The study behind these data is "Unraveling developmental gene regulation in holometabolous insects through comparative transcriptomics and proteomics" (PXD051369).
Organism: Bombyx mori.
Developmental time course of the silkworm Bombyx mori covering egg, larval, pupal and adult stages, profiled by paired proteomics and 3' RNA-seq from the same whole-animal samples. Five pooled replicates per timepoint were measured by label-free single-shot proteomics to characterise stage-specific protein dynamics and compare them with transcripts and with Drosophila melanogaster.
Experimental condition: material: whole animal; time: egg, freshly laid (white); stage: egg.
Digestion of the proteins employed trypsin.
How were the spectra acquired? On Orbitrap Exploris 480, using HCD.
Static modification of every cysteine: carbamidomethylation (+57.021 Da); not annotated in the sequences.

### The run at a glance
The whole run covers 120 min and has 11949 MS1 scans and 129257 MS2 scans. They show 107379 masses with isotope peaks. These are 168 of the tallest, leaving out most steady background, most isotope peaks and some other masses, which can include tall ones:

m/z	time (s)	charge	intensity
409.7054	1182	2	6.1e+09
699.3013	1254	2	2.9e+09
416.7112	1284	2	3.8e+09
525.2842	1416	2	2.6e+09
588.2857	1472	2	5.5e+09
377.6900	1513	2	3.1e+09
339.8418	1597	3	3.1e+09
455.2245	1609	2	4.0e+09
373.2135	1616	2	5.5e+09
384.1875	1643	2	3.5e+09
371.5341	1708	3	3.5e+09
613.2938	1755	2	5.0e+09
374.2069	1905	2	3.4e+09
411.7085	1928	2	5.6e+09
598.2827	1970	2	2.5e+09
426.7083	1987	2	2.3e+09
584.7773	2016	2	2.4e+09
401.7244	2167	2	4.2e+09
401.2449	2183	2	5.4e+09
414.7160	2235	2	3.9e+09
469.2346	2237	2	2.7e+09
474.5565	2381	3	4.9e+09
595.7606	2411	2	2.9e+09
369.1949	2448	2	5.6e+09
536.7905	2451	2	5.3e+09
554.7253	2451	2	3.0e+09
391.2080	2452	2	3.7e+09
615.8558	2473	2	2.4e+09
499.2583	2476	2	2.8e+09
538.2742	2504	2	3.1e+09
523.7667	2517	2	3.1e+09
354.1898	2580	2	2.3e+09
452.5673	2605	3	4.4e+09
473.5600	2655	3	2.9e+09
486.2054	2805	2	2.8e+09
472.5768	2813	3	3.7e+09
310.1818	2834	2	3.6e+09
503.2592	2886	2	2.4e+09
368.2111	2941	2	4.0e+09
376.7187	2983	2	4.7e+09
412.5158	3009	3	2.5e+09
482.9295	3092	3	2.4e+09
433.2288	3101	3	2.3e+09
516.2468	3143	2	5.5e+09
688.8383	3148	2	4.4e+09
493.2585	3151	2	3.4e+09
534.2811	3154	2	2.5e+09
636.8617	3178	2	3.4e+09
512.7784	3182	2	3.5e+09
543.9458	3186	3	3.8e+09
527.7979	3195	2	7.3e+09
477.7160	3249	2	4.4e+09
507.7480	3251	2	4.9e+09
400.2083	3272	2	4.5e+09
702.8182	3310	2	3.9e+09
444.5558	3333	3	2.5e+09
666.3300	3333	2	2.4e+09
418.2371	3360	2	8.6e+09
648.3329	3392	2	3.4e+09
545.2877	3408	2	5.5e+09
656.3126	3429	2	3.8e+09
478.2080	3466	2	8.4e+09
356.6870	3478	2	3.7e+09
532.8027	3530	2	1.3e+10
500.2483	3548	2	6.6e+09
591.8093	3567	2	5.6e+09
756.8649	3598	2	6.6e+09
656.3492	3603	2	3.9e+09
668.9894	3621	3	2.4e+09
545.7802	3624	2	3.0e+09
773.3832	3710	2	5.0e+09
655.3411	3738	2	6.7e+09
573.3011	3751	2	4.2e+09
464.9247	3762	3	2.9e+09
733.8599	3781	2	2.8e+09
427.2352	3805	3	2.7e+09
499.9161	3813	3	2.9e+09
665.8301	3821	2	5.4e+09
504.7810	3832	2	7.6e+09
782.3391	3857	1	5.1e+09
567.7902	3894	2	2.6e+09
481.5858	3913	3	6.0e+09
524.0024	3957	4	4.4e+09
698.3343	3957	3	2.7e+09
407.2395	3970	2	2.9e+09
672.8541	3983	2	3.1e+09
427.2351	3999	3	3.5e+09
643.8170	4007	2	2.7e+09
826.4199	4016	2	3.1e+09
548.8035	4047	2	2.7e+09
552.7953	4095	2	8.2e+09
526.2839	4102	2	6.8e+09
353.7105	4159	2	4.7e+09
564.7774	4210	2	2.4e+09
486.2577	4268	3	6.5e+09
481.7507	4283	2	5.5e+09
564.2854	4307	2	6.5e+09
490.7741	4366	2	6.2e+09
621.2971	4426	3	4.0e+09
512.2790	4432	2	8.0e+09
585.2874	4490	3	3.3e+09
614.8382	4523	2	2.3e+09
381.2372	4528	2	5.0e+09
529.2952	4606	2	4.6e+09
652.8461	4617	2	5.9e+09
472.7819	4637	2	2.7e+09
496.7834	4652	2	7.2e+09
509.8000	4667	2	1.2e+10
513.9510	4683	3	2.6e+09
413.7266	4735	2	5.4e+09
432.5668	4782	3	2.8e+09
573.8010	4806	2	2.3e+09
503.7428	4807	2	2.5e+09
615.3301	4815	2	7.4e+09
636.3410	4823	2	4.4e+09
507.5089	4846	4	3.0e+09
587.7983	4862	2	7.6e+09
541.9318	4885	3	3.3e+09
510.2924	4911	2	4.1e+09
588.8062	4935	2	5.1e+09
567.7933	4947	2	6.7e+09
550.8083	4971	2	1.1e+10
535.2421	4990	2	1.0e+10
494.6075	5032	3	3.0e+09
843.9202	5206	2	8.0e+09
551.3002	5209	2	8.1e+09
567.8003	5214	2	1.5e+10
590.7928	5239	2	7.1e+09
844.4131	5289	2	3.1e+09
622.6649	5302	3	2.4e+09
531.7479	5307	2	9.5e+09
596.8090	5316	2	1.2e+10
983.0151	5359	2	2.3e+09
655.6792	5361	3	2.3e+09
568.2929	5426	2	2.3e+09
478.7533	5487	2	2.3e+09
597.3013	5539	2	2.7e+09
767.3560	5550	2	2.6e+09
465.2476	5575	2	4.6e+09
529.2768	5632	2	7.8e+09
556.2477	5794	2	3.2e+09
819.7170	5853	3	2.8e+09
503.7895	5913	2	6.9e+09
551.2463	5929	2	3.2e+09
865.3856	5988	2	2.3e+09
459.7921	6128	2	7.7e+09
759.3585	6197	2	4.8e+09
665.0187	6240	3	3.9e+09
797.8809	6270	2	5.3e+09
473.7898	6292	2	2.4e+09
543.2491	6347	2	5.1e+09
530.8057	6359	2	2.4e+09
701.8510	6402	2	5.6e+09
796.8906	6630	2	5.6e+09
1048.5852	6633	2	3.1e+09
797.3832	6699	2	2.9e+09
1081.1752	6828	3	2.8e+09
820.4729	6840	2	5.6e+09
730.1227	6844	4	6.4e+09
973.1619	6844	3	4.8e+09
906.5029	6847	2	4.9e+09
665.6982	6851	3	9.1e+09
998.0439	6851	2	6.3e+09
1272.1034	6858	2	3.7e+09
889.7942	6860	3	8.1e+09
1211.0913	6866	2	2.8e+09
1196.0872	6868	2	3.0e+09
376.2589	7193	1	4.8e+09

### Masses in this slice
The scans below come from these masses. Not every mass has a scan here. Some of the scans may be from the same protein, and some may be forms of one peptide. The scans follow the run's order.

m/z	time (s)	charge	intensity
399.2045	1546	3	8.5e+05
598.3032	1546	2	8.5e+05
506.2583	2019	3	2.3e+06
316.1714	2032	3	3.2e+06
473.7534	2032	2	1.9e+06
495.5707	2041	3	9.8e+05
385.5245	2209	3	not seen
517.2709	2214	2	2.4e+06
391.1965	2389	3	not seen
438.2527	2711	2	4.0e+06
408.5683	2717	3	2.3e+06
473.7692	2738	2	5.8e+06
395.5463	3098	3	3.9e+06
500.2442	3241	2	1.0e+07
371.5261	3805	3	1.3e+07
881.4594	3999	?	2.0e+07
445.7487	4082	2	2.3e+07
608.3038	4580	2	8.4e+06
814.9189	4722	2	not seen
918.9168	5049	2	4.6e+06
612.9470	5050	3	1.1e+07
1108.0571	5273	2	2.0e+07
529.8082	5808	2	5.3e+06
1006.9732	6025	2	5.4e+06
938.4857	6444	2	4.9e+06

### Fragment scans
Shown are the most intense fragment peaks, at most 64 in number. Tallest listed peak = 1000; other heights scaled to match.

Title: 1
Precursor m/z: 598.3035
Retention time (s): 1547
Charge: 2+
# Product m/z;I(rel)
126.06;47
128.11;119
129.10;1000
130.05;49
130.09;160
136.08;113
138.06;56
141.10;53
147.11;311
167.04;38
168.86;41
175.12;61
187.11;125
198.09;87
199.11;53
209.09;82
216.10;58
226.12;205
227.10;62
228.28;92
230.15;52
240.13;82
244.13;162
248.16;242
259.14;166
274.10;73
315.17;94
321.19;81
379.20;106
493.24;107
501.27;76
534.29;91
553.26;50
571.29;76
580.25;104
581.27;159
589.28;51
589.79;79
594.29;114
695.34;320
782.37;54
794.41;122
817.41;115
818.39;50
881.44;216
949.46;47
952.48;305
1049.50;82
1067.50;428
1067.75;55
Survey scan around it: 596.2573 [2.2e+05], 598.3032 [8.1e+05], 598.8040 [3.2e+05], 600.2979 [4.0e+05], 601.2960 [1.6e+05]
Best candidate: KDASVTTNMTK
Estimated probability: 0.99
Competing matches: n/a
Source protein: Succinate dehydrogenase [ubiquinone] flavoprotein subunit, mitochondrial (101735811, A0A8R1WKJ3)
Peak labels: {"y1+": 147.11, "y2+": 248.16, "y3+": 379.20, "y4+": 493.24, "y5+": 594.29, "y6+": 695.34, "y7+": 794.41, "y8+": 881.44, "y9+": 952.48, "y10+": 1067.50, "b2+": 244.13, "b3+": 315.17, "b5+": 501.27, "b8+": 817.41, "b10+": 1049.50, "y1-H2O+": 129.10, "y1-NH3+": 130.09, "y2-H2O+": 230.15, "b2-H2O+": 226.12, "b2-NH3+": 227.10, "parent-NH3++": 589.79, "internal SV": 187.11, "internal TN-H2O": 198.09, "internal TN": 216.10, "internal DAS": 274.10}

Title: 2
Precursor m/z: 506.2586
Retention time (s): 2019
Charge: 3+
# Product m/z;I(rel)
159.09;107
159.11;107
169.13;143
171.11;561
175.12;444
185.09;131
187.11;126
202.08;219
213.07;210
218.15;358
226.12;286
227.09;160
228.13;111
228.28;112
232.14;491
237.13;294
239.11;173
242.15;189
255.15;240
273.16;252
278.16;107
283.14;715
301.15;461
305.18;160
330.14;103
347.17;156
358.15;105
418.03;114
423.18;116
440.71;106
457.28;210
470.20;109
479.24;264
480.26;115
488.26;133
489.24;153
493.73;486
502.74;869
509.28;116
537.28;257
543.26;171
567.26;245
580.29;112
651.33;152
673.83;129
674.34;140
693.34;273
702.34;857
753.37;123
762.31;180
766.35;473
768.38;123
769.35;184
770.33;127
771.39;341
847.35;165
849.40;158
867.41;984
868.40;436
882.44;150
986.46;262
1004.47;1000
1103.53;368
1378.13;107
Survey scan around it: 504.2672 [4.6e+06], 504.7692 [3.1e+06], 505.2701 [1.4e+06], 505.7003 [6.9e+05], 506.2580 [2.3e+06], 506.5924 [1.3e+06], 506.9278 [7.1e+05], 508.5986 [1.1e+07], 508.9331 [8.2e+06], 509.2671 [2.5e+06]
Best candidate: LGGSVVHTDATSSSAK
Estimated probability: 0.99
Competing matches: n/a
Source protein: Beta-galactosidase (100302607, A0A8R2R023)
Peak labels: {"y2+": 218.15, "y3+": 305.18, "y5+": 479.24, "y6+": 580.29, "y7+": 651.33, "y8+": 766.35, "y9+": 867.41, "y10+": 1004.47, "y10++": 502.74, "y11+": 1103.53, "y14++": 673.83, "y15++": 702.34, "b2+": 171.11, "b3+": 228.13, "y9-H2O+": 849.40, "y10-H2O+": 986.46, "y10-H2O++": 493.73, "y11-H2O++": 543.26, "y15-H2O++": 693.34, "internal SV-CO": 159.11, "internal SV": 187.11, "internal GGS": 202.08, "internal VH": 237.13, "internal HT": 239.11, "internal GGSV": 301.15}

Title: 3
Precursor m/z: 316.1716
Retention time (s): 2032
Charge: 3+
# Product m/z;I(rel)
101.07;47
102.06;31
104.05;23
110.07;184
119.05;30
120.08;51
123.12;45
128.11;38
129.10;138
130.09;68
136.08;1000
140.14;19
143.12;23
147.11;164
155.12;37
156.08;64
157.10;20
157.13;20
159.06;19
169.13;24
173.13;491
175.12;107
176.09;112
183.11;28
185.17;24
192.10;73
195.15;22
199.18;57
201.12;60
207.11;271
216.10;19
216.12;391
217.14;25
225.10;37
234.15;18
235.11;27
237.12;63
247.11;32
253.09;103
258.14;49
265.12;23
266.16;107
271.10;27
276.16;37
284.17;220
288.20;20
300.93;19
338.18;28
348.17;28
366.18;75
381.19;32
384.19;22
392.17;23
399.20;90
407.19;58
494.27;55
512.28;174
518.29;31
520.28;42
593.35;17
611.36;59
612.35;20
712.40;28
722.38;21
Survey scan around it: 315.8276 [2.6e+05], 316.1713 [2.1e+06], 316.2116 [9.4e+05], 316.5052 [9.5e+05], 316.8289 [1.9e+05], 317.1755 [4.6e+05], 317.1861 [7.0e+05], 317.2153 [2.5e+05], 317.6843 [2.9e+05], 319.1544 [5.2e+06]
Best candidate: AYTVIDHK
Estimated probability: 0.99
Competing matches: n/a
Source protein: Succinate dehydrogenase [ubiquinone] flavoprotein subunit, mitochondrial (101735811, A0A8R1WKJ3)
Peak labels: {"y1+": 147.11, "y2+": 284.17, "y3+": 399.20, "y4+": 512.28, "y5+": 611.36, "y6+": 712.40, "b2+": 235.11, "y1-H2O+": 129.10, "y1-NH3+": 130.09, "y2-H2O+": 266.16, "y3-H2O+": 381.19, "y4-H2O+": 494.27, "y5-H2O+": 593.35, "a2+": 207.11, "internal TV-CO": 173.13, "internal TV-H2O": 183.11, "internal TV": 201.12, "internal DH-CO": 225.10, "internal YT-CO": 237.12, "internal DH": 253.09, "internal YT": 265.12, "internal IDH": 366.18, "imm(H)": 110.07, "imm(Y)": 136.08}

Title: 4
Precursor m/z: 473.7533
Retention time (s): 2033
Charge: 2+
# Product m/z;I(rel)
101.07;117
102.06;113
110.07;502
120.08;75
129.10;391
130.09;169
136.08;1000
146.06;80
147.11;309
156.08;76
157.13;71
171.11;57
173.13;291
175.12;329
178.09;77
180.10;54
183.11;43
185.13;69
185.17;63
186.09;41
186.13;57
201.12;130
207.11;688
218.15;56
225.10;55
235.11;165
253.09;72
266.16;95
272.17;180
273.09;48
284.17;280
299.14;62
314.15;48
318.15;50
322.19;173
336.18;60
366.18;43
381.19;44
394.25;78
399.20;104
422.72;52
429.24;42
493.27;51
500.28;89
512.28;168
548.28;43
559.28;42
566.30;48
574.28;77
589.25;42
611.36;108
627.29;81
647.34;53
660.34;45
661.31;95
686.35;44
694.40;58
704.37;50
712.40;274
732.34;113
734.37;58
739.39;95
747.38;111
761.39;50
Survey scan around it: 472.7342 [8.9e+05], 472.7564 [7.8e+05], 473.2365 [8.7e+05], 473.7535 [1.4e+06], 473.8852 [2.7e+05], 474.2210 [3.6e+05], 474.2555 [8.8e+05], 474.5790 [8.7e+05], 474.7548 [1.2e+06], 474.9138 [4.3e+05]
Same neutral mass as scan 3, at another charge and at about the same time. Recurring here: scan 3's b2+, y1+, y2+, y3+, y4+, y5+ and y6+.
Best candidate: AYTVIDHK
Estimated probability: 0.99
Competing matches: n/a
Source protein: Succinate dehydrogenase [ubiquinone] flavoprotein subunit, mitochondrial (101735811, A0A8R1WKJ3)
Peak labels: {"y1+": 147.11, "y2+": 284.17, "y3+": 399.20, "y4+": 512.28, "y5+": 611.36, "y6+": 712.40, "b2+": 235.11, "y1-H2O+": 129.10, "y1-NH3+": 130.09, "y2-H2O+": 266.16, "y3-H2O+": 381.19, "b3-H2O+": 318.15, "a2+": 207.11, "internal TV-CO": 173.13, "internal TV-H2O": 183.11, "internal TV": 201.12, "internal DH-CO": 225.10, "internal DH": 253.09, "internal TVID": 429.24, "imm(H)": 110.07, "imm(Y)": 136.08}

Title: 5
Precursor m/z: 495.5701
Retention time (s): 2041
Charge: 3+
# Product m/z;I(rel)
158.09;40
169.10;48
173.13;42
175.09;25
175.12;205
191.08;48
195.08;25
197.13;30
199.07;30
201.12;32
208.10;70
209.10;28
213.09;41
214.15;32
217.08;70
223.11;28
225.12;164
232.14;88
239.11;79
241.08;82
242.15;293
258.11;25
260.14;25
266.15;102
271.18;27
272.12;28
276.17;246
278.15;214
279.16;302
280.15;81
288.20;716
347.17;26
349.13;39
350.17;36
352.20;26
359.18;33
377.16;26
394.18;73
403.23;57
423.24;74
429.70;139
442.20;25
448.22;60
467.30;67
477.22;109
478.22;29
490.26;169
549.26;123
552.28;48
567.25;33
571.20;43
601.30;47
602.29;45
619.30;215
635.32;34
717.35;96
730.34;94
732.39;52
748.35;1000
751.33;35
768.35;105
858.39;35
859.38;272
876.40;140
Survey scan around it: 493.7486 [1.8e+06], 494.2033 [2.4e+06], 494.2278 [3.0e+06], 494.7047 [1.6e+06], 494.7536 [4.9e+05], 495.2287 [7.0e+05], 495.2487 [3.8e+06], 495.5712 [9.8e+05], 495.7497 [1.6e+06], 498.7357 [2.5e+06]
Best candidate: HTLAETDPATGDTR
Estimated probability: 0.99
Competing matches: n/a
Source protein: Succinate dehydrogenase [ubiquinone] flavoprotein subunit, mitochondrial (101735811, A0A8R1WKJ3)
Peak labels: {"y1+": 175.12, "y2+": 276.17, "y4+": 448.22, "y5+": 549.26, "y7+": 717.35, "y7++": 359.18, "y11++": 567.25, "b2+": 239.11, "b3+": 352.20, "b4+": 423.24, "b5+": 552.28, "b7+": 768.35, "y1-NH3+": 158.09, "y6-H2O+": 602.29, "y7-H2O++": 350.17, "b6-H2O+": 635.32}

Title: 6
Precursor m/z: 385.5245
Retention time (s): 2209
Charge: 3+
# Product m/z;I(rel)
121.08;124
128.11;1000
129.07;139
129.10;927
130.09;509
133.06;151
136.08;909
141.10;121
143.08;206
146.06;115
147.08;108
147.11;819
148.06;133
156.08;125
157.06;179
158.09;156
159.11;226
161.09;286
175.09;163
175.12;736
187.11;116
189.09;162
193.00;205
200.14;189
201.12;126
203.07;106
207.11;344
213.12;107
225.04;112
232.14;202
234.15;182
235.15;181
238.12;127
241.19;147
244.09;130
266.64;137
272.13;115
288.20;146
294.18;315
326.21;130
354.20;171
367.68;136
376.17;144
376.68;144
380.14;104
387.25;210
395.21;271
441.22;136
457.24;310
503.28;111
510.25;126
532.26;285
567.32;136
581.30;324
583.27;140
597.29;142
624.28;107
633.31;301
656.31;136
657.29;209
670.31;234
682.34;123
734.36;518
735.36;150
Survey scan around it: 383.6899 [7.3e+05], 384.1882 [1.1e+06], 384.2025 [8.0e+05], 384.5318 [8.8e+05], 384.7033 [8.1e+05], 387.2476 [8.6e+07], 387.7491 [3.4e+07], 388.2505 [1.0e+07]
Best candidate: VSSFTTHGYR
Estimated probability: 0.99
Competing matches: n/a
Source protein: Beta-galactosidase (100302607, A0A8R2R023)
Peak labels: {"y1+": 175.12, "y3+": 395.21, "y4+": 532.26, "y4++": 266.64, "y5+": 633.31, "y6+": 734.36, "y6++": 367.68, "y7++": 441.22, "b2+": 187.11, "y1-NH3+": 158.09, "a2+": 159.11, "imm(Y)": 136.08}

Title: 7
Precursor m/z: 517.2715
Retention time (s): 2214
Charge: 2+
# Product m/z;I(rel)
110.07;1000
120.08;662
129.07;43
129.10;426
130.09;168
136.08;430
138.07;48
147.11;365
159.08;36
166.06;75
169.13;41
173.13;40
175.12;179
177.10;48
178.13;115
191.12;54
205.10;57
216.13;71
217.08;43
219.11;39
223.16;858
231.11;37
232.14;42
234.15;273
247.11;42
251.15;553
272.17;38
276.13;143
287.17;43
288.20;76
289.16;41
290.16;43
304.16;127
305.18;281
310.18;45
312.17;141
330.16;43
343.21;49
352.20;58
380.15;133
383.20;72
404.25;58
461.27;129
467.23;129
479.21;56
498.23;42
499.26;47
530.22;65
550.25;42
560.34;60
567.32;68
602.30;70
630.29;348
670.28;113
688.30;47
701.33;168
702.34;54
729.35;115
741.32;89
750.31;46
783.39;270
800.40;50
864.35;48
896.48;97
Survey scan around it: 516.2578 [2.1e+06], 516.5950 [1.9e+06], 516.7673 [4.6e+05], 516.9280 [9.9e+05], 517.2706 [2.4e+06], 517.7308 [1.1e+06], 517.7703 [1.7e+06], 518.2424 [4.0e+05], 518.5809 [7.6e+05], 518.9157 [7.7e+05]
Best candidate: HITDYVASK
Estimated probability: 0.99
Competing matches: n/a
Source protein: Beta-galactosidase (100302607, A0A8R2R023)
Peak labels: {"y1+": 147.11, "y2+": 234.15, "y3+": 305.18, "y4+": 404.25, "y5+": 567.32, "y7+": 783.39, "y8+": 896.48, "b2+": 251.15, "b3+": 352.20, "b4+": 467.23, "b5+": 630.29, "b6+": 729.35, "b7+": 800.40, "y1-H2O+": 129.10, "y1-NH3+": 130.09, "y2-H2O+": 216.13, "y3-H2O+": 287.17, "a2+": 223.16, "a5+": 602.30, "internal AS": 159.08, "internal TD": 217.08, "internal ITD": 330.16, "internal TDY": 380.15, "internal TDYV": 479.21, "imm(H)": 110.07, "imm(Y)": 136.08}
Probable second peptide in the scan: ERDEYGNEVGVSAK (3+), giving y5+ 461.27, y6+ 560.34, b6+ 750.31, b7+ 864.35

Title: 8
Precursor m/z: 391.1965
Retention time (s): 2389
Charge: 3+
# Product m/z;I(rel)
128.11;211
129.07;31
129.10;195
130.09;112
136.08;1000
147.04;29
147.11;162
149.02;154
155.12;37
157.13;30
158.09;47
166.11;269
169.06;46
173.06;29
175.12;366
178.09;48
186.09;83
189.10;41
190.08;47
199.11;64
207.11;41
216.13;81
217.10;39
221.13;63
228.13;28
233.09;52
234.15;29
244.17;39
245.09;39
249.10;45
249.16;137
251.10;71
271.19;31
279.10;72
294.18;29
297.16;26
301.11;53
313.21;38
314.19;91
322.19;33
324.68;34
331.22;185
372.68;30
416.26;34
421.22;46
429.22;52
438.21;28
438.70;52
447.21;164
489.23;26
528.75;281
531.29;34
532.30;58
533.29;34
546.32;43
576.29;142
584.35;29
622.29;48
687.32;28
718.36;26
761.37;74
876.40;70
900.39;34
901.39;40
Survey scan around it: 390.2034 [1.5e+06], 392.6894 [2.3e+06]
Best candidate: no peptide assigned

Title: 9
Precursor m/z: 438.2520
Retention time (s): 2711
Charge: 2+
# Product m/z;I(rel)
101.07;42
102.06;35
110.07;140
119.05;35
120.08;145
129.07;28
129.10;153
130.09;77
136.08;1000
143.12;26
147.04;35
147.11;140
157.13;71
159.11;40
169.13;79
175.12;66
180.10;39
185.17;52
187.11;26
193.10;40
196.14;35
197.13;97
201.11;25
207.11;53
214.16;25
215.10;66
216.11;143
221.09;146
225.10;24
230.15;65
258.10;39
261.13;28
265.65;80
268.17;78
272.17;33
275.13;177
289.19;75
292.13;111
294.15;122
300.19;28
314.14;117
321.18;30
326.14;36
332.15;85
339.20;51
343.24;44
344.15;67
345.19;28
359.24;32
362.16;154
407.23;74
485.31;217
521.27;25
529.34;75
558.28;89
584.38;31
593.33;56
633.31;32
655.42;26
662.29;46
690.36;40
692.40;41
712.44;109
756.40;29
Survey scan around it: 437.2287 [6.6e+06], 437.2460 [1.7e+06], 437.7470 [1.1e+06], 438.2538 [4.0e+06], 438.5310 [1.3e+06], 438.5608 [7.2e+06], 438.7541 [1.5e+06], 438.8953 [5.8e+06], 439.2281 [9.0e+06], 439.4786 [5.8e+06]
Best candidate: YGAVPVAAK
Estimated probability: 0.99
Competing matches: n/a
Source protein: Beta-galactosidase (100302607, A0A8R2R023)
Peak labels: {"y1+": 147.11, "y3+": 289.19, "y5+": 485.31, "y6+": 584.38, "y7+": 655.42, "y8+": 712.44, "b2+": 221.09, "b3+": 292.13, "y1-H2O+": 129.10, "y1-NH3+": 130.09, "a2+": 193.10, "internal AVP": 268.17, "internal PVAA": 339.20, "imm(Y)": 136.08}
Probable second peptide in the scan: HHSPVYSVIM(ox)K (3+), giving b2+ 275.13, y2+ 294.15, b3+ 362.16, y3+ 407.23, b5+ 558.28, y5+ 593.33, y6+ 756.40

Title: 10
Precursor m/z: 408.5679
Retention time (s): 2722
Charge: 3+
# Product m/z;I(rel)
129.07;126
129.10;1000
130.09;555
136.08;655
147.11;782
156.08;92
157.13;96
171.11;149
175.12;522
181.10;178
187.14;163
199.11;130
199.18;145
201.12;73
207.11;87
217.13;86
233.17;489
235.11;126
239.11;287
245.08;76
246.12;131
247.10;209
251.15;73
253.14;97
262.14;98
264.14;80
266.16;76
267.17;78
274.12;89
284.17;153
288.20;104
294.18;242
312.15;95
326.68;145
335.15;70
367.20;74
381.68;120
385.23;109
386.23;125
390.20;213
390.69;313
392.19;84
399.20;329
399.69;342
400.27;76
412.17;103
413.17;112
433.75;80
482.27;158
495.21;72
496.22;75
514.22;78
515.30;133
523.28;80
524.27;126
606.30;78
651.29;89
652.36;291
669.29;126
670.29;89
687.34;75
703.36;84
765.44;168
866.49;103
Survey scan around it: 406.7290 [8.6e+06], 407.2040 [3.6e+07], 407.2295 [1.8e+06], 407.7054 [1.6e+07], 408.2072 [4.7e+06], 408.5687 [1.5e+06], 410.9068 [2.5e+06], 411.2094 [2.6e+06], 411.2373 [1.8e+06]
Best candidate: FIPTIHDRPK
Estimated probability: 0.99
Competing matches: n/a
Source protein: Beta-galactosidase (100302607, A0A8R2R023)
Peak labels: {"y1+": 147.11, "y3+": 400.27, "y4+": 515.30, "y5+": 652.36, "y5++": 326.68, "y6+": 765.44, "y7+": 866.49, "y7++": 433.75, "y8++": 482.27, "y1-H2O+": 129.10, "y1-NH3+": 130.09, "a2+": 233.17}

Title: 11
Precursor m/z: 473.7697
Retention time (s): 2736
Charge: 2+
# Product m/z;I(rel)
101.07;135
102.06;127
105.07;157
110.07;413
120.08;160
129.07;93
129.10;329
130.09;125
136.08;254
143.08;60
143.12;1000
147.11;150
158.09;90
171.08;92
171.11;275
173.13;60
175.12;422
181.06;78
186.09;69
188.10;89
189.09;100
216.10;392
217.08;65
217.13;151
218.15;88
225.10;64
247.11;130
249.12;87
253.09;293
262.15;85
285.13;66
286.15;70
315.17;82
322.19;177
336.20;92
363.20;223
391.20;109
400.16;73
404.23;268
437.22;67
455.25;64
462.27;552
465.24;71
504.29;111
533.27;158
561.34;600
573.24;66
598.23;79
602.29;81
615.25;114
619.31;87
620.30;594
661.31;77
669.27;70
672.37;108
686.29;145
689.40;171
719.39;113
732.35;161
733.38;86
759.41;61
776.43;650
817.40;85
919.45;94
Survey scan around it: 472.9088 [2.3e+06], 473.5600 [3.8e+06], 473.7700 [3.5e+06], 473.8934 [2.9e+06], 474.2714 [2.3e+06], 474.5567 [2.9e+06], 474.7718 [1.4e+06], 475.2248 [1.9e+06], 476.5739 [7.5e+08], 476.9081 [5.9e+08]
Best candidate: GISQVVTSR
Estimated probability: 0.99
Competing matches: n/a
Source protein: Sidoreflexin (A0A8R1WJR2)
Peak labels: {"y1+": 175.12, "y2+": 262.15, "y3+": 363.20, "y4+": 462.27, "y5+": 561.34, "y6+": 689.40, "y7+": 776.43, "b2+": 171.11, "y1-NH3+": 158.09, "y6-NH3+": 672.37, "y6-H2O++": 336.20, "y7-NH3+": 759.41, "a2+": 143.12, "internal SQV": 315.17, "imm(Q)": 101.07}
Probable second peptide in the scan: NTFHDAISETQR (3+), giving b2+ 216.10, y3+ 404.23, y4+ 533.27, b5+ 615.25, y5+ 620.30, b6+ 686.29, y6+ 733.38, y8+ 919.45

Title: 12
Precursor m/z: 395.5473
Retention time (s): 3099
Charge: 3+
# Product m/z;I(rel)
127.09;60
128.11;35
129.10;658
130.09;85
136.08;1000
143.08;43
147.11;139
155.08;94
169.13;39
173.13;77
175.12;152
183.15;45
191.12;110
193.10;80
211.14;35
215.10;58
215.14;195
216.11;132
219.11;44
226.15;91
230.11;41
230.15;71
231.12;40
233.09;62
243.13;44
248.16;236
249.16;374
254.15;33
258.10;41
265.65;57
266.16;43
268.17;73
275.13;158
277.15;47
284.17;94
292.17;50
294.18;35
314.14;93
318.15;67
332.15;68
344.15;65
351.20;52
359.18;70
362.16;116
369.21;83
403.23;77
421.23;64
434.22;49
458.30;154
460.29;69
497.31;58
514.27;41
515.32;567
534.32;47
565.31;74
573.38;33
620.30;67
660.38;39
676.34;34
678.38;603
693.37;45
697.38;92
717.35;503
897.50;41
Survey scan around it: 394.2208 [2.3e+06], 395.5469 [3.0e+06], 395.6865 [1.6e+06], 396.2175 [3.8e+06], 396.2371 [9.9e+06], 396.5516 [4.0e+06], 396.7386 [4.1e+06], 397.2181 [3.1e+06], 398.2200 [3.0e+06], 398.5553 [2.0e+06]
Best candidate: LEPKPWMQR
Estimated probability: 0.90
Competing matches: n/a
Source protein: Sidoreflexin (A0A8R1WJR2)
Peak labels: {"y1+": 175.12, "y3+": 434.22, "y4+": 620.30, "y5+": 717.35, "y5++": 359.18, "b2+": 243.13, "a2+": 215.14}

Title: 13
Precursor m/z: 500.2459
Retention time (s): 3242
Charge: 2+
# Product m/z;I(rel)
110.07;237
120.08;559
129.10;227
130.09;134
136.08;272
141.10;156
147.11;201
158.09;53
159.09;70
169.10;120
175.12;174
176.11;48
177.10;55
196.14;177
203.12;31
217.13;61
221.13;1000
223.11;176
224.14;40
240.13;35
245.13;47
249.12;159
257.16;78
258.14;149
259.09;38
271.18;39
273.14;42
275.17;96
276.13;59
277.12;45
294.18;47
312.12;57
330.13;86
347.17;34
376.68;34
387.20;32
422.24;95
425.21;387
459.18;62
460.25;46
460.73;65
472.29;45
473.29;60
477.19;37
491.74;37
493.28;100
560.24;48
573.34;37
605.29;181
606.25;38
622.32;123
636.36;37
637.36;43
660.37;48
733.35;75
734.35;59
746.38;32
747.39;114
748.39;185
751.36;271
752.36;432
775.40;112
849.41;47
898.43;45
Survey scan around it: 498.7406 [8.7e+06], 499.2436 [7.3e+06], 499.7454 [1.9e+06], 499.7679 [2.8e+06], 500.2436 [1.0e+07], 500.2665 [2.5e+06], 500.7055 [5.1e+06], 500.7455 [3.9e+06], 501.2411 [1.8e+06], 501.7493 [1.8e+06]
Best candidate: TFEEAFQK
Estimated probability: 0.90
Competing matches: n/a
Source protein: Beta-galactosidase (100302607, A0A8R2R023)
Peak labels: {"y1+": 147.11, "y2+": 275.17, "y3+": 422.24, "y4+": 493.28, "y5+": 622.32, "y6+": 751.36, "y7+": 898.43, "b2+": 249.12, "y1-H2O+": 129.10, "y1-NH3+": 130.09, "y2-H2O+": 257.16, "y2-NH3+": 258.14, "y6-H2O+": 733.35, "a2+": 221.13, "internal EE": 259.09, "internal FQ": 276.13, "internal FE": 277.12, "internal EEA-H2O": 312.12, "internal EEA": 330.13, "internal AFQ": 347.17, "imm(F)": 120.08}

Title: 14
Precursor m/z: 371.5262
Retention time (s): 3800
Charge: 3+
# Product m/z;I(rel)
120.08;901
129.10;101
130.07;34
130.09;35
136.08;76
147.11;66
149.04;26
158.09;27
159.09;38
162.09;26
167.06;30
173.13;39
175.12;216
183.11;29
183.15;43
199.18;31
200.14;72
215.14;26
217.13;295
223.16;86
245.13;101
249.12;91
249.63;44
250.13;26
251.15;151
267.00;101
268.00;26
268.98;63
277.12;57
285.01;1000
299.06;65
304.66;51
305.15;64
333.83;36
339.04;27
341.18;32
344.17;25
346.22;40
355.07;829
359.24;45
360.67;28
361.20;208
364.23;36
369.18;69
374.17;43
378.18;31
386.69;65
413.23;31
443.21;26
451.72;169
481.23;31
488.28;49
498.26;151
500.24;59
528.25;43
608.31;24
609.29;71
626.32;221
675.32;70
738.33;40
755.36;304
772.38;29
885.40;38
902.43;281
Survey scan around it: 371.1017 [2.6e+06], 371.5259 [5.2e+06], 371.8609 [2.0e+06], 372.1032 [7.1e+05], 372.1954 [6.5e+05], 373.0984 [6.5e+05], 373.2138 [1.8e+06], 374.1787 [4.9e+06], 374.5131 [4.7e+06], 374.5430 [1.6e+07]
Best candidate: LPFEQHWR
Estimated probability: 0.99
Competing matches: n/a
Source protein: Succinate dehydrogenase [ubiquinone] flavoprotein subunit, mitochondrial (101735811, A0A8R1WKJ3)
Peak labels: {"y1+": 175.12, "y2+": 361.20, "y3+": 498.26, "y3++": 249.63, "y4+": 626.32, "y5+": 755.36, "y5++": 378.18, "y6+": 902.43, "y6++": 451.72, "y7++": 500.24, "y7+++": 333.83, "y1-NH3+": 158.09, "y2-NH3+": 344.17, "y3-NH3+": 481.23, "y4-H2O+": 608.31, "y4-NH3+": 609.29, "y4-NH3++": 305.15, "y5-NH3+": 738.33, "y5-H2O++": 369.18, "y6-NH3+": 885.40, "y6-NH3++": 443.21, "a2+": 183.15, "internal PF-CO": 217.13, "internal PF": 245.13, "internal FE-CO": 249.12, "internal FE": 277.12, "internal PFE": 374.17, "imm(F)": 120.08, "imm(W)": 159.09}

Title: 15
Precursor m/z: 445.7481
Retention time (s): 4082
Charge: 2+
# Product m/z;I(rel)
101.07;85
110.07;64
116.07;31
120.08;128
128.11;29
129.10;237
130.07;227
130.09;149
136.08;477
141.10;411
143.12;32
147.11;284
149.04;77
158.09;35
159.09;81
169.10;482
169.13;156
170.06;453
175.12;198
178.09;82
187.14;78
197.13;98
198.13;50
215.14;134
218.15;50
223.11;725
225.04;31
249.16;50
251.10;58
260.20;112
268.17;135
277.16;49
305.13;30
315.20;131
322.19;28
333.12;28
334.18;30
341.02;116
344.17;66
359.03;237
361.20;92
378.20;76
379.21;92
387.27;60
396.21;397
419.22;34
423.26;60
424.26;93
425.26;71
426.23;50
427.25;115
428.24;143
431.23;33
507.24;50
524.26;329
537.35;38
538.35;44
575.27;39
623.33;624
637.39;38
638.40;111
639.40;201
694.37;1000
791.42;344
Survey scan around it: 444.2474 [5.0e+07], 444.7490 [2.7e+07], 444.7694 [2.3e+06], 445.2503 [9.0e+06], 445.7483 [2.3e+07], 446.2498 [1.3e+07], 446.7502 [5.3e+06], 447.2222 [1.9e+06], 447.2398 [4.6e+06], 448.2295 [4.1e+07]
Best candidate: VPAVYWR
Estimated probability: 0.99
Competing matches: n/a
Source protein: Beta-galactosidase (100302607, A0A8R2R023)
Peak labels: {"y1+": 175.12, "y2+": 361.20, "y3+": 524.26, "y4+": 623.33, "y5+": 694.37, "y6+": 791.42, "y6++": 396.21, "b2+": 197.13, "b3+": 268.17, "y1-NH3+": 158.09, "y2-NH3+": 344.17, "y3-NH3+": 507.24, "a2+": 169.13, "internal PA-CO": 141.10, "internal PA": 169.10, "internal PAVY": 431.23, "imm(Y)": 136.08, "imm(W)": 159.09}

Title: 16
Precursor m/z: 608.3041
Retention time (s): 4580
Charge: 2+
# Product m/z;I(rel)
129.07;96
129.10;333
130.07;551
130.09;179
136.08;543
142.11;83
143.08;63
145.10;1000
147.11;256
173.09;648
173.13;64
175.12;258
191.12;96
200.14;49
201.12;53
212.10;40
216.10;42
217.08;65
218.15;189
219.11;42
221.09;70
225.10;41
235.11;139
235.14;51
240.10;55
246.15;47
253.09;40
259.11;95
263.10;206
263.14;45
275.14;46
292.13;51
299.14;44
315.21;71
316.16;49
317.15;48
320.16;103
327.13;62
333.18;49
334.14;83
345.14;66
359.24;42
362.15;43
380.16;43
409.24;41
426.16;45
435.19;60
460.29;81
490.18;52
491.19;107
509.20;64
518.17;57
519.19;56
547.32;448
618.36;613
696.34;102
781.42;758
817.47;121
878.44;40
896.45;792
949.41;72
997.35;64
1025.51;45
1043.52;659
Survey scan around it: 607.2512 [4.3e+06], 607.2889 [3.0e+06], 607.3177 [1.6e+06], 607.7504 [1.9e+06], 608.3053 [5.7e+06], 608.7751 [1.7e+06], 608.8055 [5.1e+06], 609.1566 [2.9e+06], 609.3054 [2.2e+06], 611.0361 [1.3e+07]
Best candidate: TAFDYASTLAR
Estimated probability: 0.99
Competing matches: n/a
Source protein: Beta-galactosidase (100302607, A0A8R2R023)
Peak labels: {"y1+": 175.12, "y2+": 246.15, "y3+": 359.24, "y4+": 460.29, "y5+": 547.32, "y6+": 618.36, "y7+": 781.42, "y8+": 896.45, "y9+": 1043.52, "b2+": 173.09, "b3+": 320.16, "b4+": 435.19, "y8-H2O+": 878.44, "y9-H2O+": 1025.51, "a2+": 145.10, "internal AF-CO": 191.12, "internal AF": 219.11, "internal YA": 235.11, "internal FD": 263.10, "internal AFD": 334.14, "internal FDY": 426.16, "imm(Y)": 136.08}

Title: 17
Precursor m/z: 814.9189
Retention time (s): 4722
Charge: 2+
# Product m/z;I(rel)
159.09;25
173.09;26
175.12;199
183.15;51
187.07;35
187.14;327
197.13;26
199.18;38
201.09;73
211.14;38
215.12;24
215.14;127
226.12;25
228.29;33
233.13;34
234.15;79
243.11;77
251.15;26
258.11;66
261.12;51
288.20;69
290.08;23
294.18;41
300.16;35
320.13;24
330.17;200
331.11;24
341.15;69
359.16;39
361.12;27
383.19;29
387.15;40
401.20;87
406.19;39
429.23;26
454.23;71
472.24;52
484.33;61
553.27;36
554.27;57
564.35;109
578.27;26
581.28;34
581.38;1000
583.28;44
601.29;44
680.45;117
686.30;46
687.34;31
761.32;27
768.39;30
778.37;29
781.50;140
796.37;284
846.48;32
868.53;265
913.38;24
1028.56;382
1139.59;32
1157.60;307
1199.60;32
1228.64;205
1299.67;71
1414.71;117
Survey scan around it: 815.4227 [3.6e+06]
Best candidate: TLDAAECSTVPPVIR
Estimated probability: 0.99
Competing matches: n/a
Source protein: Succinate dehydrogenase [ubiquinone] flavoprotein subunit, mitochondrial (101735811, A0A8R1WKJ3)
Peak labels: {"y1+": 175.12, "y2+": 288.20, "y4+": 484.33, "y5+": 581.38, "y6+": 680.45, "y7+": 781.50, "y8+": 868.53, "y9+": 1028.56, "y10+": 1157.60, "y11+": 1228.64, "y12+": 1299.67, "y13+": 1414.71, "b2+": 215.14, "b3+": 330.17, "b4+": 401.20, "b5+": 472.24, "b6+": 601.29, "y5-NH3+": 564.35, "y10-H2O+": 1139.59, "b2-H2O+": 197.13, "b4-H2O+": 383.19, "b5-H2O+": 454.23, "b6-H2O+": 583.28, "a2+": 187.14, "internal AE-CO": 173.09, "internal DA": 187.07, "internal AE": 201.09, "internal DAA": 258.11, "internal EC": 290.08, "internal VPP": 294.18, "internal LDA": 300.16, "internal AEC": 361.12, "internal DAAE": 387.15}

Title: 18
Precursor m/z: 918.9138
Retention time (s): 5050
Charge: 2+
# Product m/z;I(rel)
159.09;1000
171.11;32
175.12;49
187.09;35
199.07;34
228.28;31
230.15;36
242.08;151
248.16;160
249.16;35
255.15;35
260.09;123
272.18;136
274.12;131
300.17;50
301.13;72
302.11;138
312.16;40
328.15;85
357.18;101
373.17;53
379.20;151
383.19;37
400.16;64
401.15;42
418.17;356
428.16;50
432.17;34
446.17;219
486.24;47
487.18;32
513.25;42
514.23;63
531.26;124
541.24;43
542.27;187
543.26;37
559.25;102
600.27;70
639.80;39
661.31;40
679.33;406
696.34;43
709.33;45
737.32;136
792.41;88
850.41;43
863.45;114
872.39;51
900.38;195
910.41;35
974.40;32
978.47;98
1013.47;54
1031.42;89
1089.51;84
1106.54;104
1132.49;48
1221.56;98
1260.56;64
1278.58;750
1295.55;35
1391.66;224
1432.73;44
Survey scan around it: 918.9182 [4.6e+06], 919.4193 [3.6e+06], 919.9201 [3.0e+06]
Best candidate: GSDWLGDQDAIHYMTK
Estimated probability: 0.99
Competing matches: n/a
Source protein: Succinate dehydrogenase [ubiquinone] flavoprotein subunit, mitochondrial (101735811, A0A8R1WKJ3)
Peak labels: {"y2+": 248.16, "y3+": 379.20, "y4+": 542.27, "y5+": 679.33, "y6+": 792.41, "y7+": 863.45, "y8+": 978.47, "y9+": 1106.54, "y10+": 1221.56, "y11+": 1278.58, "y11++": 639.80, "y12+": 1391.66, "y12++": 696.34, "b3+": 260.09, "b4+": 446.17, "b5+": 559.25, "b9+": 974.40, "b12+": 1295.55, "y2-H2O+": 230.15, "y5-H2O+": 661.31, "y9-NH3+": 1089.51, "y11-H2O+": 1260.56, "b3-H2O+": 242.08, "b4-H2O+": 428.16, "b5-H2O+": 541.24, "a4+": 418.17, "a5+": 531.26, "parent-NH3++": 910.41, "internal LG": 171.11, "internal WL-CO": 272.18, "internal DW-CO": 274.12, "internal WL": 300.17, "internal HY": 301.13, "internal DW": 302.11, "internal HYM": 432.17, "imm(W)": 159.09}

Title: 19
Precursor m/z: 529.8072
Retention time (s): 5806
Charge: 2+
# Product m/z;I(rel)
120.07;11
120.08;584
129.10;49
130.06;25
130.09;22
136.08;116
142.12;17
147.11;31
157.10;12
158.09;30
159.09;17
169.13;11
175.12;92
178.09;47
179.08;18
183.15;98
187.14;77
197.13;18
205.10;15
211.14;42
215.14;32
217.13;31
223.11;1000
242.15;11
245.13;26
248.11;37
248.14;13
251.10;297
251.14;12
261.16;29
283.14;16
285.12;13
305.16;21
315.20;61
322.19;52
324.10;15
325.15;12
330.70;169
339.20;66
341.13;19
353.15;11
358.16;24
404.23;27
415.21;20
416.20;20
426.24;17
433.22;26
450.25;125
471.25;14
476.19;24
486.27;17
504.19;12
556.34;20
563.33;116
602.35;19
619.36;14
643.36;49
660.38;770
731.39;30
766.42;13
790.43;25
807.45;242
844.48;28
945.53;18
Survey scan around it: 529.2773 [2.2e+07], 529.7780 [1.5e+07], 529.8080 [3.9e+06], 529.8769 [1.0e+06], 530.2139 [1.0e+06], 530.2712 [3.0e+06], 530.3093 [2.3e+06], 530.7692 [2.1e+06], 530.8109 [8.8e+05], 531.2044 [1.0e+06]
Best candidate: LTIEDLINK
Estimated probability: 0.90
Competing matches: n/a
Source protein: Beta-galactosidase (100302607, A0A8R2R023)
Peak labels: {"y1+": 147.11, "y2+": 261.16, "y5+": 602.35, "y6+": 731.39, "y7+": 844.48, "y8+": 945.53, "b2+": 215.14, "y1-H2O+": 129.10, "y1-NH3+": 130.09, "b2-H2O+": 197.13, "a2+": 187.14}
Probable second peptide in the scan: SYFPIQFR (2+), giving y1+ 175.12, b2+ 251.10, y2+ 322.19, y3+ 450.25, y4+ 563.33, y5+ 660.38, y6+ 807.45

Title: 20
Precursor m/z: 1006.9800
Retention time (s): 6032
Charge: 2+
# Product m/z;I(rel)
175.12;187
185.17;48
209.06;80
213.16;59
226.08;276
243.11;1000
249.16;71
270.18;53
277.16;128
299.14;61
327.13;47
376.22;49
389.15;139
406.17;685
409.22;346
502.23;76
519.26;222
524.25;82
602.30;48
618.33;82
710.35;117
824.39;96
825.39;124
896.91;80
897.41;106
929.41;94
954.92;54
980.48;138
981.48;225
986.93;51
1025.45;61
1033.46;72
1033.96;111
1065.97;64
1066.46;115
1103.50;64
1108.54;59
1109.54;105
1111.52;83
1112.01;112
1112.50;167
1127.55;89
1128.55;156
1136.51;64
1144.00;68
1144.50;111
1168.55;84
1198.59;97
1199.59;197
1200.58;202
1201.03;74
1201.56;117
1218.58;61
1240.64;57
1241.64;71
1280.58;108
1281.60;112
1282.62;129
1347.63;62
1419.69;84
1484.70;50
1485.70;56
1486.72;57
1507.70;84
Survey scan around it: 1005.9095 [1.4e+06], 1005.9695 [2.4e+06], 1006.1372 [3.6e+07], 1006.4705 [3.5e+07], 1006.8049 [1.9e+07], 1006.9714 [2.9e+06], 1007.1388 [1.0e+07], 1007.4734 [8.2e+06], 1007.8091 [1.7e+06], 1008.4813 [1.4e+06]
Best candidate: SAFSLGGLGSGFANNEDELK
Estimated probability: 0.60
Competing matches: n/a
Source protein: Beta-galactosidase (100302607, A0A8R2R023), if the peptide is right
Peak labels: {"y10+": 1136.51, "y12+": 1280.58, "y15+": 1507.70, "b7-H2O+": 602.30}

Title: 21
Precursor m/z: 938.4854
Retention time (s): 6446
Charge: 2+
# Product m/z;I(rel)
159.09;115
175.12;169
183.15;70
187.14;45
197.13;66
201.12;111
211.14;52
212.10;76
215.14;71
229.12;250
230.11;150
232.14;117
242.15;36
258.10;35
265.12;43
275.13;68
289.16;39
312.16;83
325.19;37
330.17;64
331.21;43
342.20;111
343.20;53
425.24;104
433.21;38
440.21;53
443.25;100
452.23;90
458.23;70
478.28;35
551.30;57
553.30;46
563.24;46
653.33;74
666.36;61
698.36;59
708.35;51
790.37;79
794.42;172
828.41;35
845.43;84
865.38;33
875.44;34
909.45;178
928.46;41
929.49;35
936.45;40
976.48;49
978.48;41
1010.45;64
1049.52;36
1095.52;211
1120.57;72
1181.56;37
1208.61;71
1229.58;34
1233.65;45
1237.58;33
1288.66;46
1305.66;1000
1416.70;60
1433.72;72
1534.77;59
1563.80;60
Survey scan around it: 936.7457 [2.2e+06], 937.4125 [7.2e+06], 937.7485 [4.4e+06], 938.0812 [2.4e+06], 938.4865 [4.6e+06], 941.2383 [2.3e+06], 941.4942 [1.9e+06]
Best candidate: IDITQPLWDQSTFVGR
Estimated probability: 0.99
Competing matches: n/a
Source protein: Sidoreflexin (A0A8R1WJR2)
Peak labels: {"y1+": 175.12, "y2+": 232.14, "y3+": 331.21, "y4+": 478.28, "y6+": 666.36, "y7+": 794.42, "y8+": 909.45, "y9+": 1095.52, "y10+": 1208.61, "y11+": 1305.66, "y11++": 653.33, "y12+": 1433.72, "y13+": 1534.77, "b2+": 229.12, "b3+": 342.20, "b4+": 443.25, "y12-NH3+": 1416.70, "y12-H2O++": 708.35, "b4-H2O+": 425.24, "b5-H2O+": 553.30, "a2+": 201.12, "parent-H2O++": 929.49, "internal PL-CO": 183.15, "internal IT-CO": 187.14, "internal IT-H2O": 197.13, "internal PL": 211.14, "internal TQ-H2O": 212.10, "internal IT": 215.14, "internal TQ": 230.11, "internal DIT-H2O": 312.16, "internal DIT": 330.17, "internal DITQ": 458.23, "imm(W)": 159.09}

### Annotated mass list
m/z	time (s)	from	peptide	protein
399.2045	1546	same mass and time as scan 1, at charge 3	KDASVTTNMTK	Succinate dehydrogenase [ubiquinone] flavoprotein subunit, mitochondrial (A0A8R1WKJ3)
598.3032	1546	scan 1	KDASVTTNMTK	Succinate dehydrogenase [ubiquinone] flavoprotein subunit, mitochondrial (A0A8R1WKJ3)
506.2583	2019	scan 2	LGGSVVHTDATSSSAK	Beta-galactosidase (A0A8R2R023)
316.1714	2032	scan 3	AYTVIDHK	Succinate dehydrogenase [ubiquinone] flavoprotein subunit, mitochondrial (A0A8R1WKJ3)
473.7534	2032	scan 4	AYTVIDHK	Succinate dehydrogenase [ubiquinone] flavoprotein subunit, mitochondrial (A0A8R1WKJ3)
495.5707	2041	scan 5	HTLAETDPATGDTR	Succinate dehydrogenase [ubiquinone] flavoprotein subunit, mitochondrial (A0A8R1WKJ3)
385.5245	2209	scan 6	VSSFTTHGYR	Beta-galactosidase (A0A8R2R023)
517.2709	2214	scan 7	HITDYVASK	Beta-galactosidase (A0A8R2R023)
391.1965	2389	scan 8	unknown	-
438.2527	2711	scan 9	YGAVPVAAK	Beta-galactosidase (A0A8R2R023)
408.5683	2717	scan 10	FIPTIHDRPK	Beta-galactosidase (A0A8R2R023)
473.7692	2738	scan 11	GISQVVTSR	Sidoreflexin (A0A8R1WJR2)
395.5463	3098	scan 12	LEPKPWMQR	Sidoreflexin (A0A8R1WJR2)
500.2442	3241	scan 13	TFEEAFQK	Beta-galactosidase (A0A8R2R023)
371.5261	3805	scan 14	LPFEQHWR	Succinate dehydrogenase [ubiquinone] flavoprotein subunit, mitochondrial (A0A8R1WKJ3)
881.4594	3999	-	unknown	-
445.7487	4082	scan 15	VPAVYWR	Beta-galactosidase (A0A8R2R023)
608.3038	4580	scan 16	TAFDYASTLAR	Beta-galactosidase (A0A8R2R023)
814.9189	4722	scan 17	TLDAAECSTVPPVIR	Succinate dehydrogenase [ubiquinone] flavoprotein subunit, mitochondrial (A0A8R1WKJ3)
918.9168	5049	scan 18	GSDWLGDQDAIHYMTK	Succinate dehydrogenase [ubiquinone] flavoprotein subunit, mitochondrial (A0A8R1WKJ3)
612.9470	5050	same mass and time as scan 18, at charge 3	GSDWLGDQDAIHYMTK	Succinate dehydrogenase [ubiquinone] flavoprotein subunit, mitochondrial (A0A8R1WKJ3)
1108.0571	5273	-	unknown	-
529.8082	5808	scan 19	LTIEDLINK	Beta-galactosidase (A0A8R2R023)
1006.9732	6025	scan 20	SAFSLGGLGSGFANNEDELK (uncertain)	Beta-galactosidase (A0A8R2R023), if the peptide is right
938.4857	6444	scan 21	IDITQPLWDQSTFVGR	Sidoreflexin (A0A8R1WJR2)

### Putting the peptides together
- Scans 1, 3, 4, 5, 14, 17 and 18: 6 peptides of Succinate dehydrogenase [ubiquinone] flavoprotein subunit, mitochondrial (101735811, A0A8R1WKJ3). These scans cover residues 34-52, 120-135, 607-614, 616-629 and 639-653 of its 655 residues.
- Scans 2, 6, 7, 9, 10, 13, 15, 16 and 19: 9 peptides of Beta-galactosidase (100302607, A0A8R2R023). These scans cover residues 76-82, 392-400, 1099-1108, 1486-1493, 2123-2132, 2232-2242, 2441-2449, 2701-2716 and 2828-2836 of its 2942 residues. Scan 20 may belong here too.
- Scans 11, 12 and 21: 3 peptides of Sidoreflexin (A0A8R1WJR2). These scans cover residues 7-22, 225-233 and 251-259 of its 327 residues.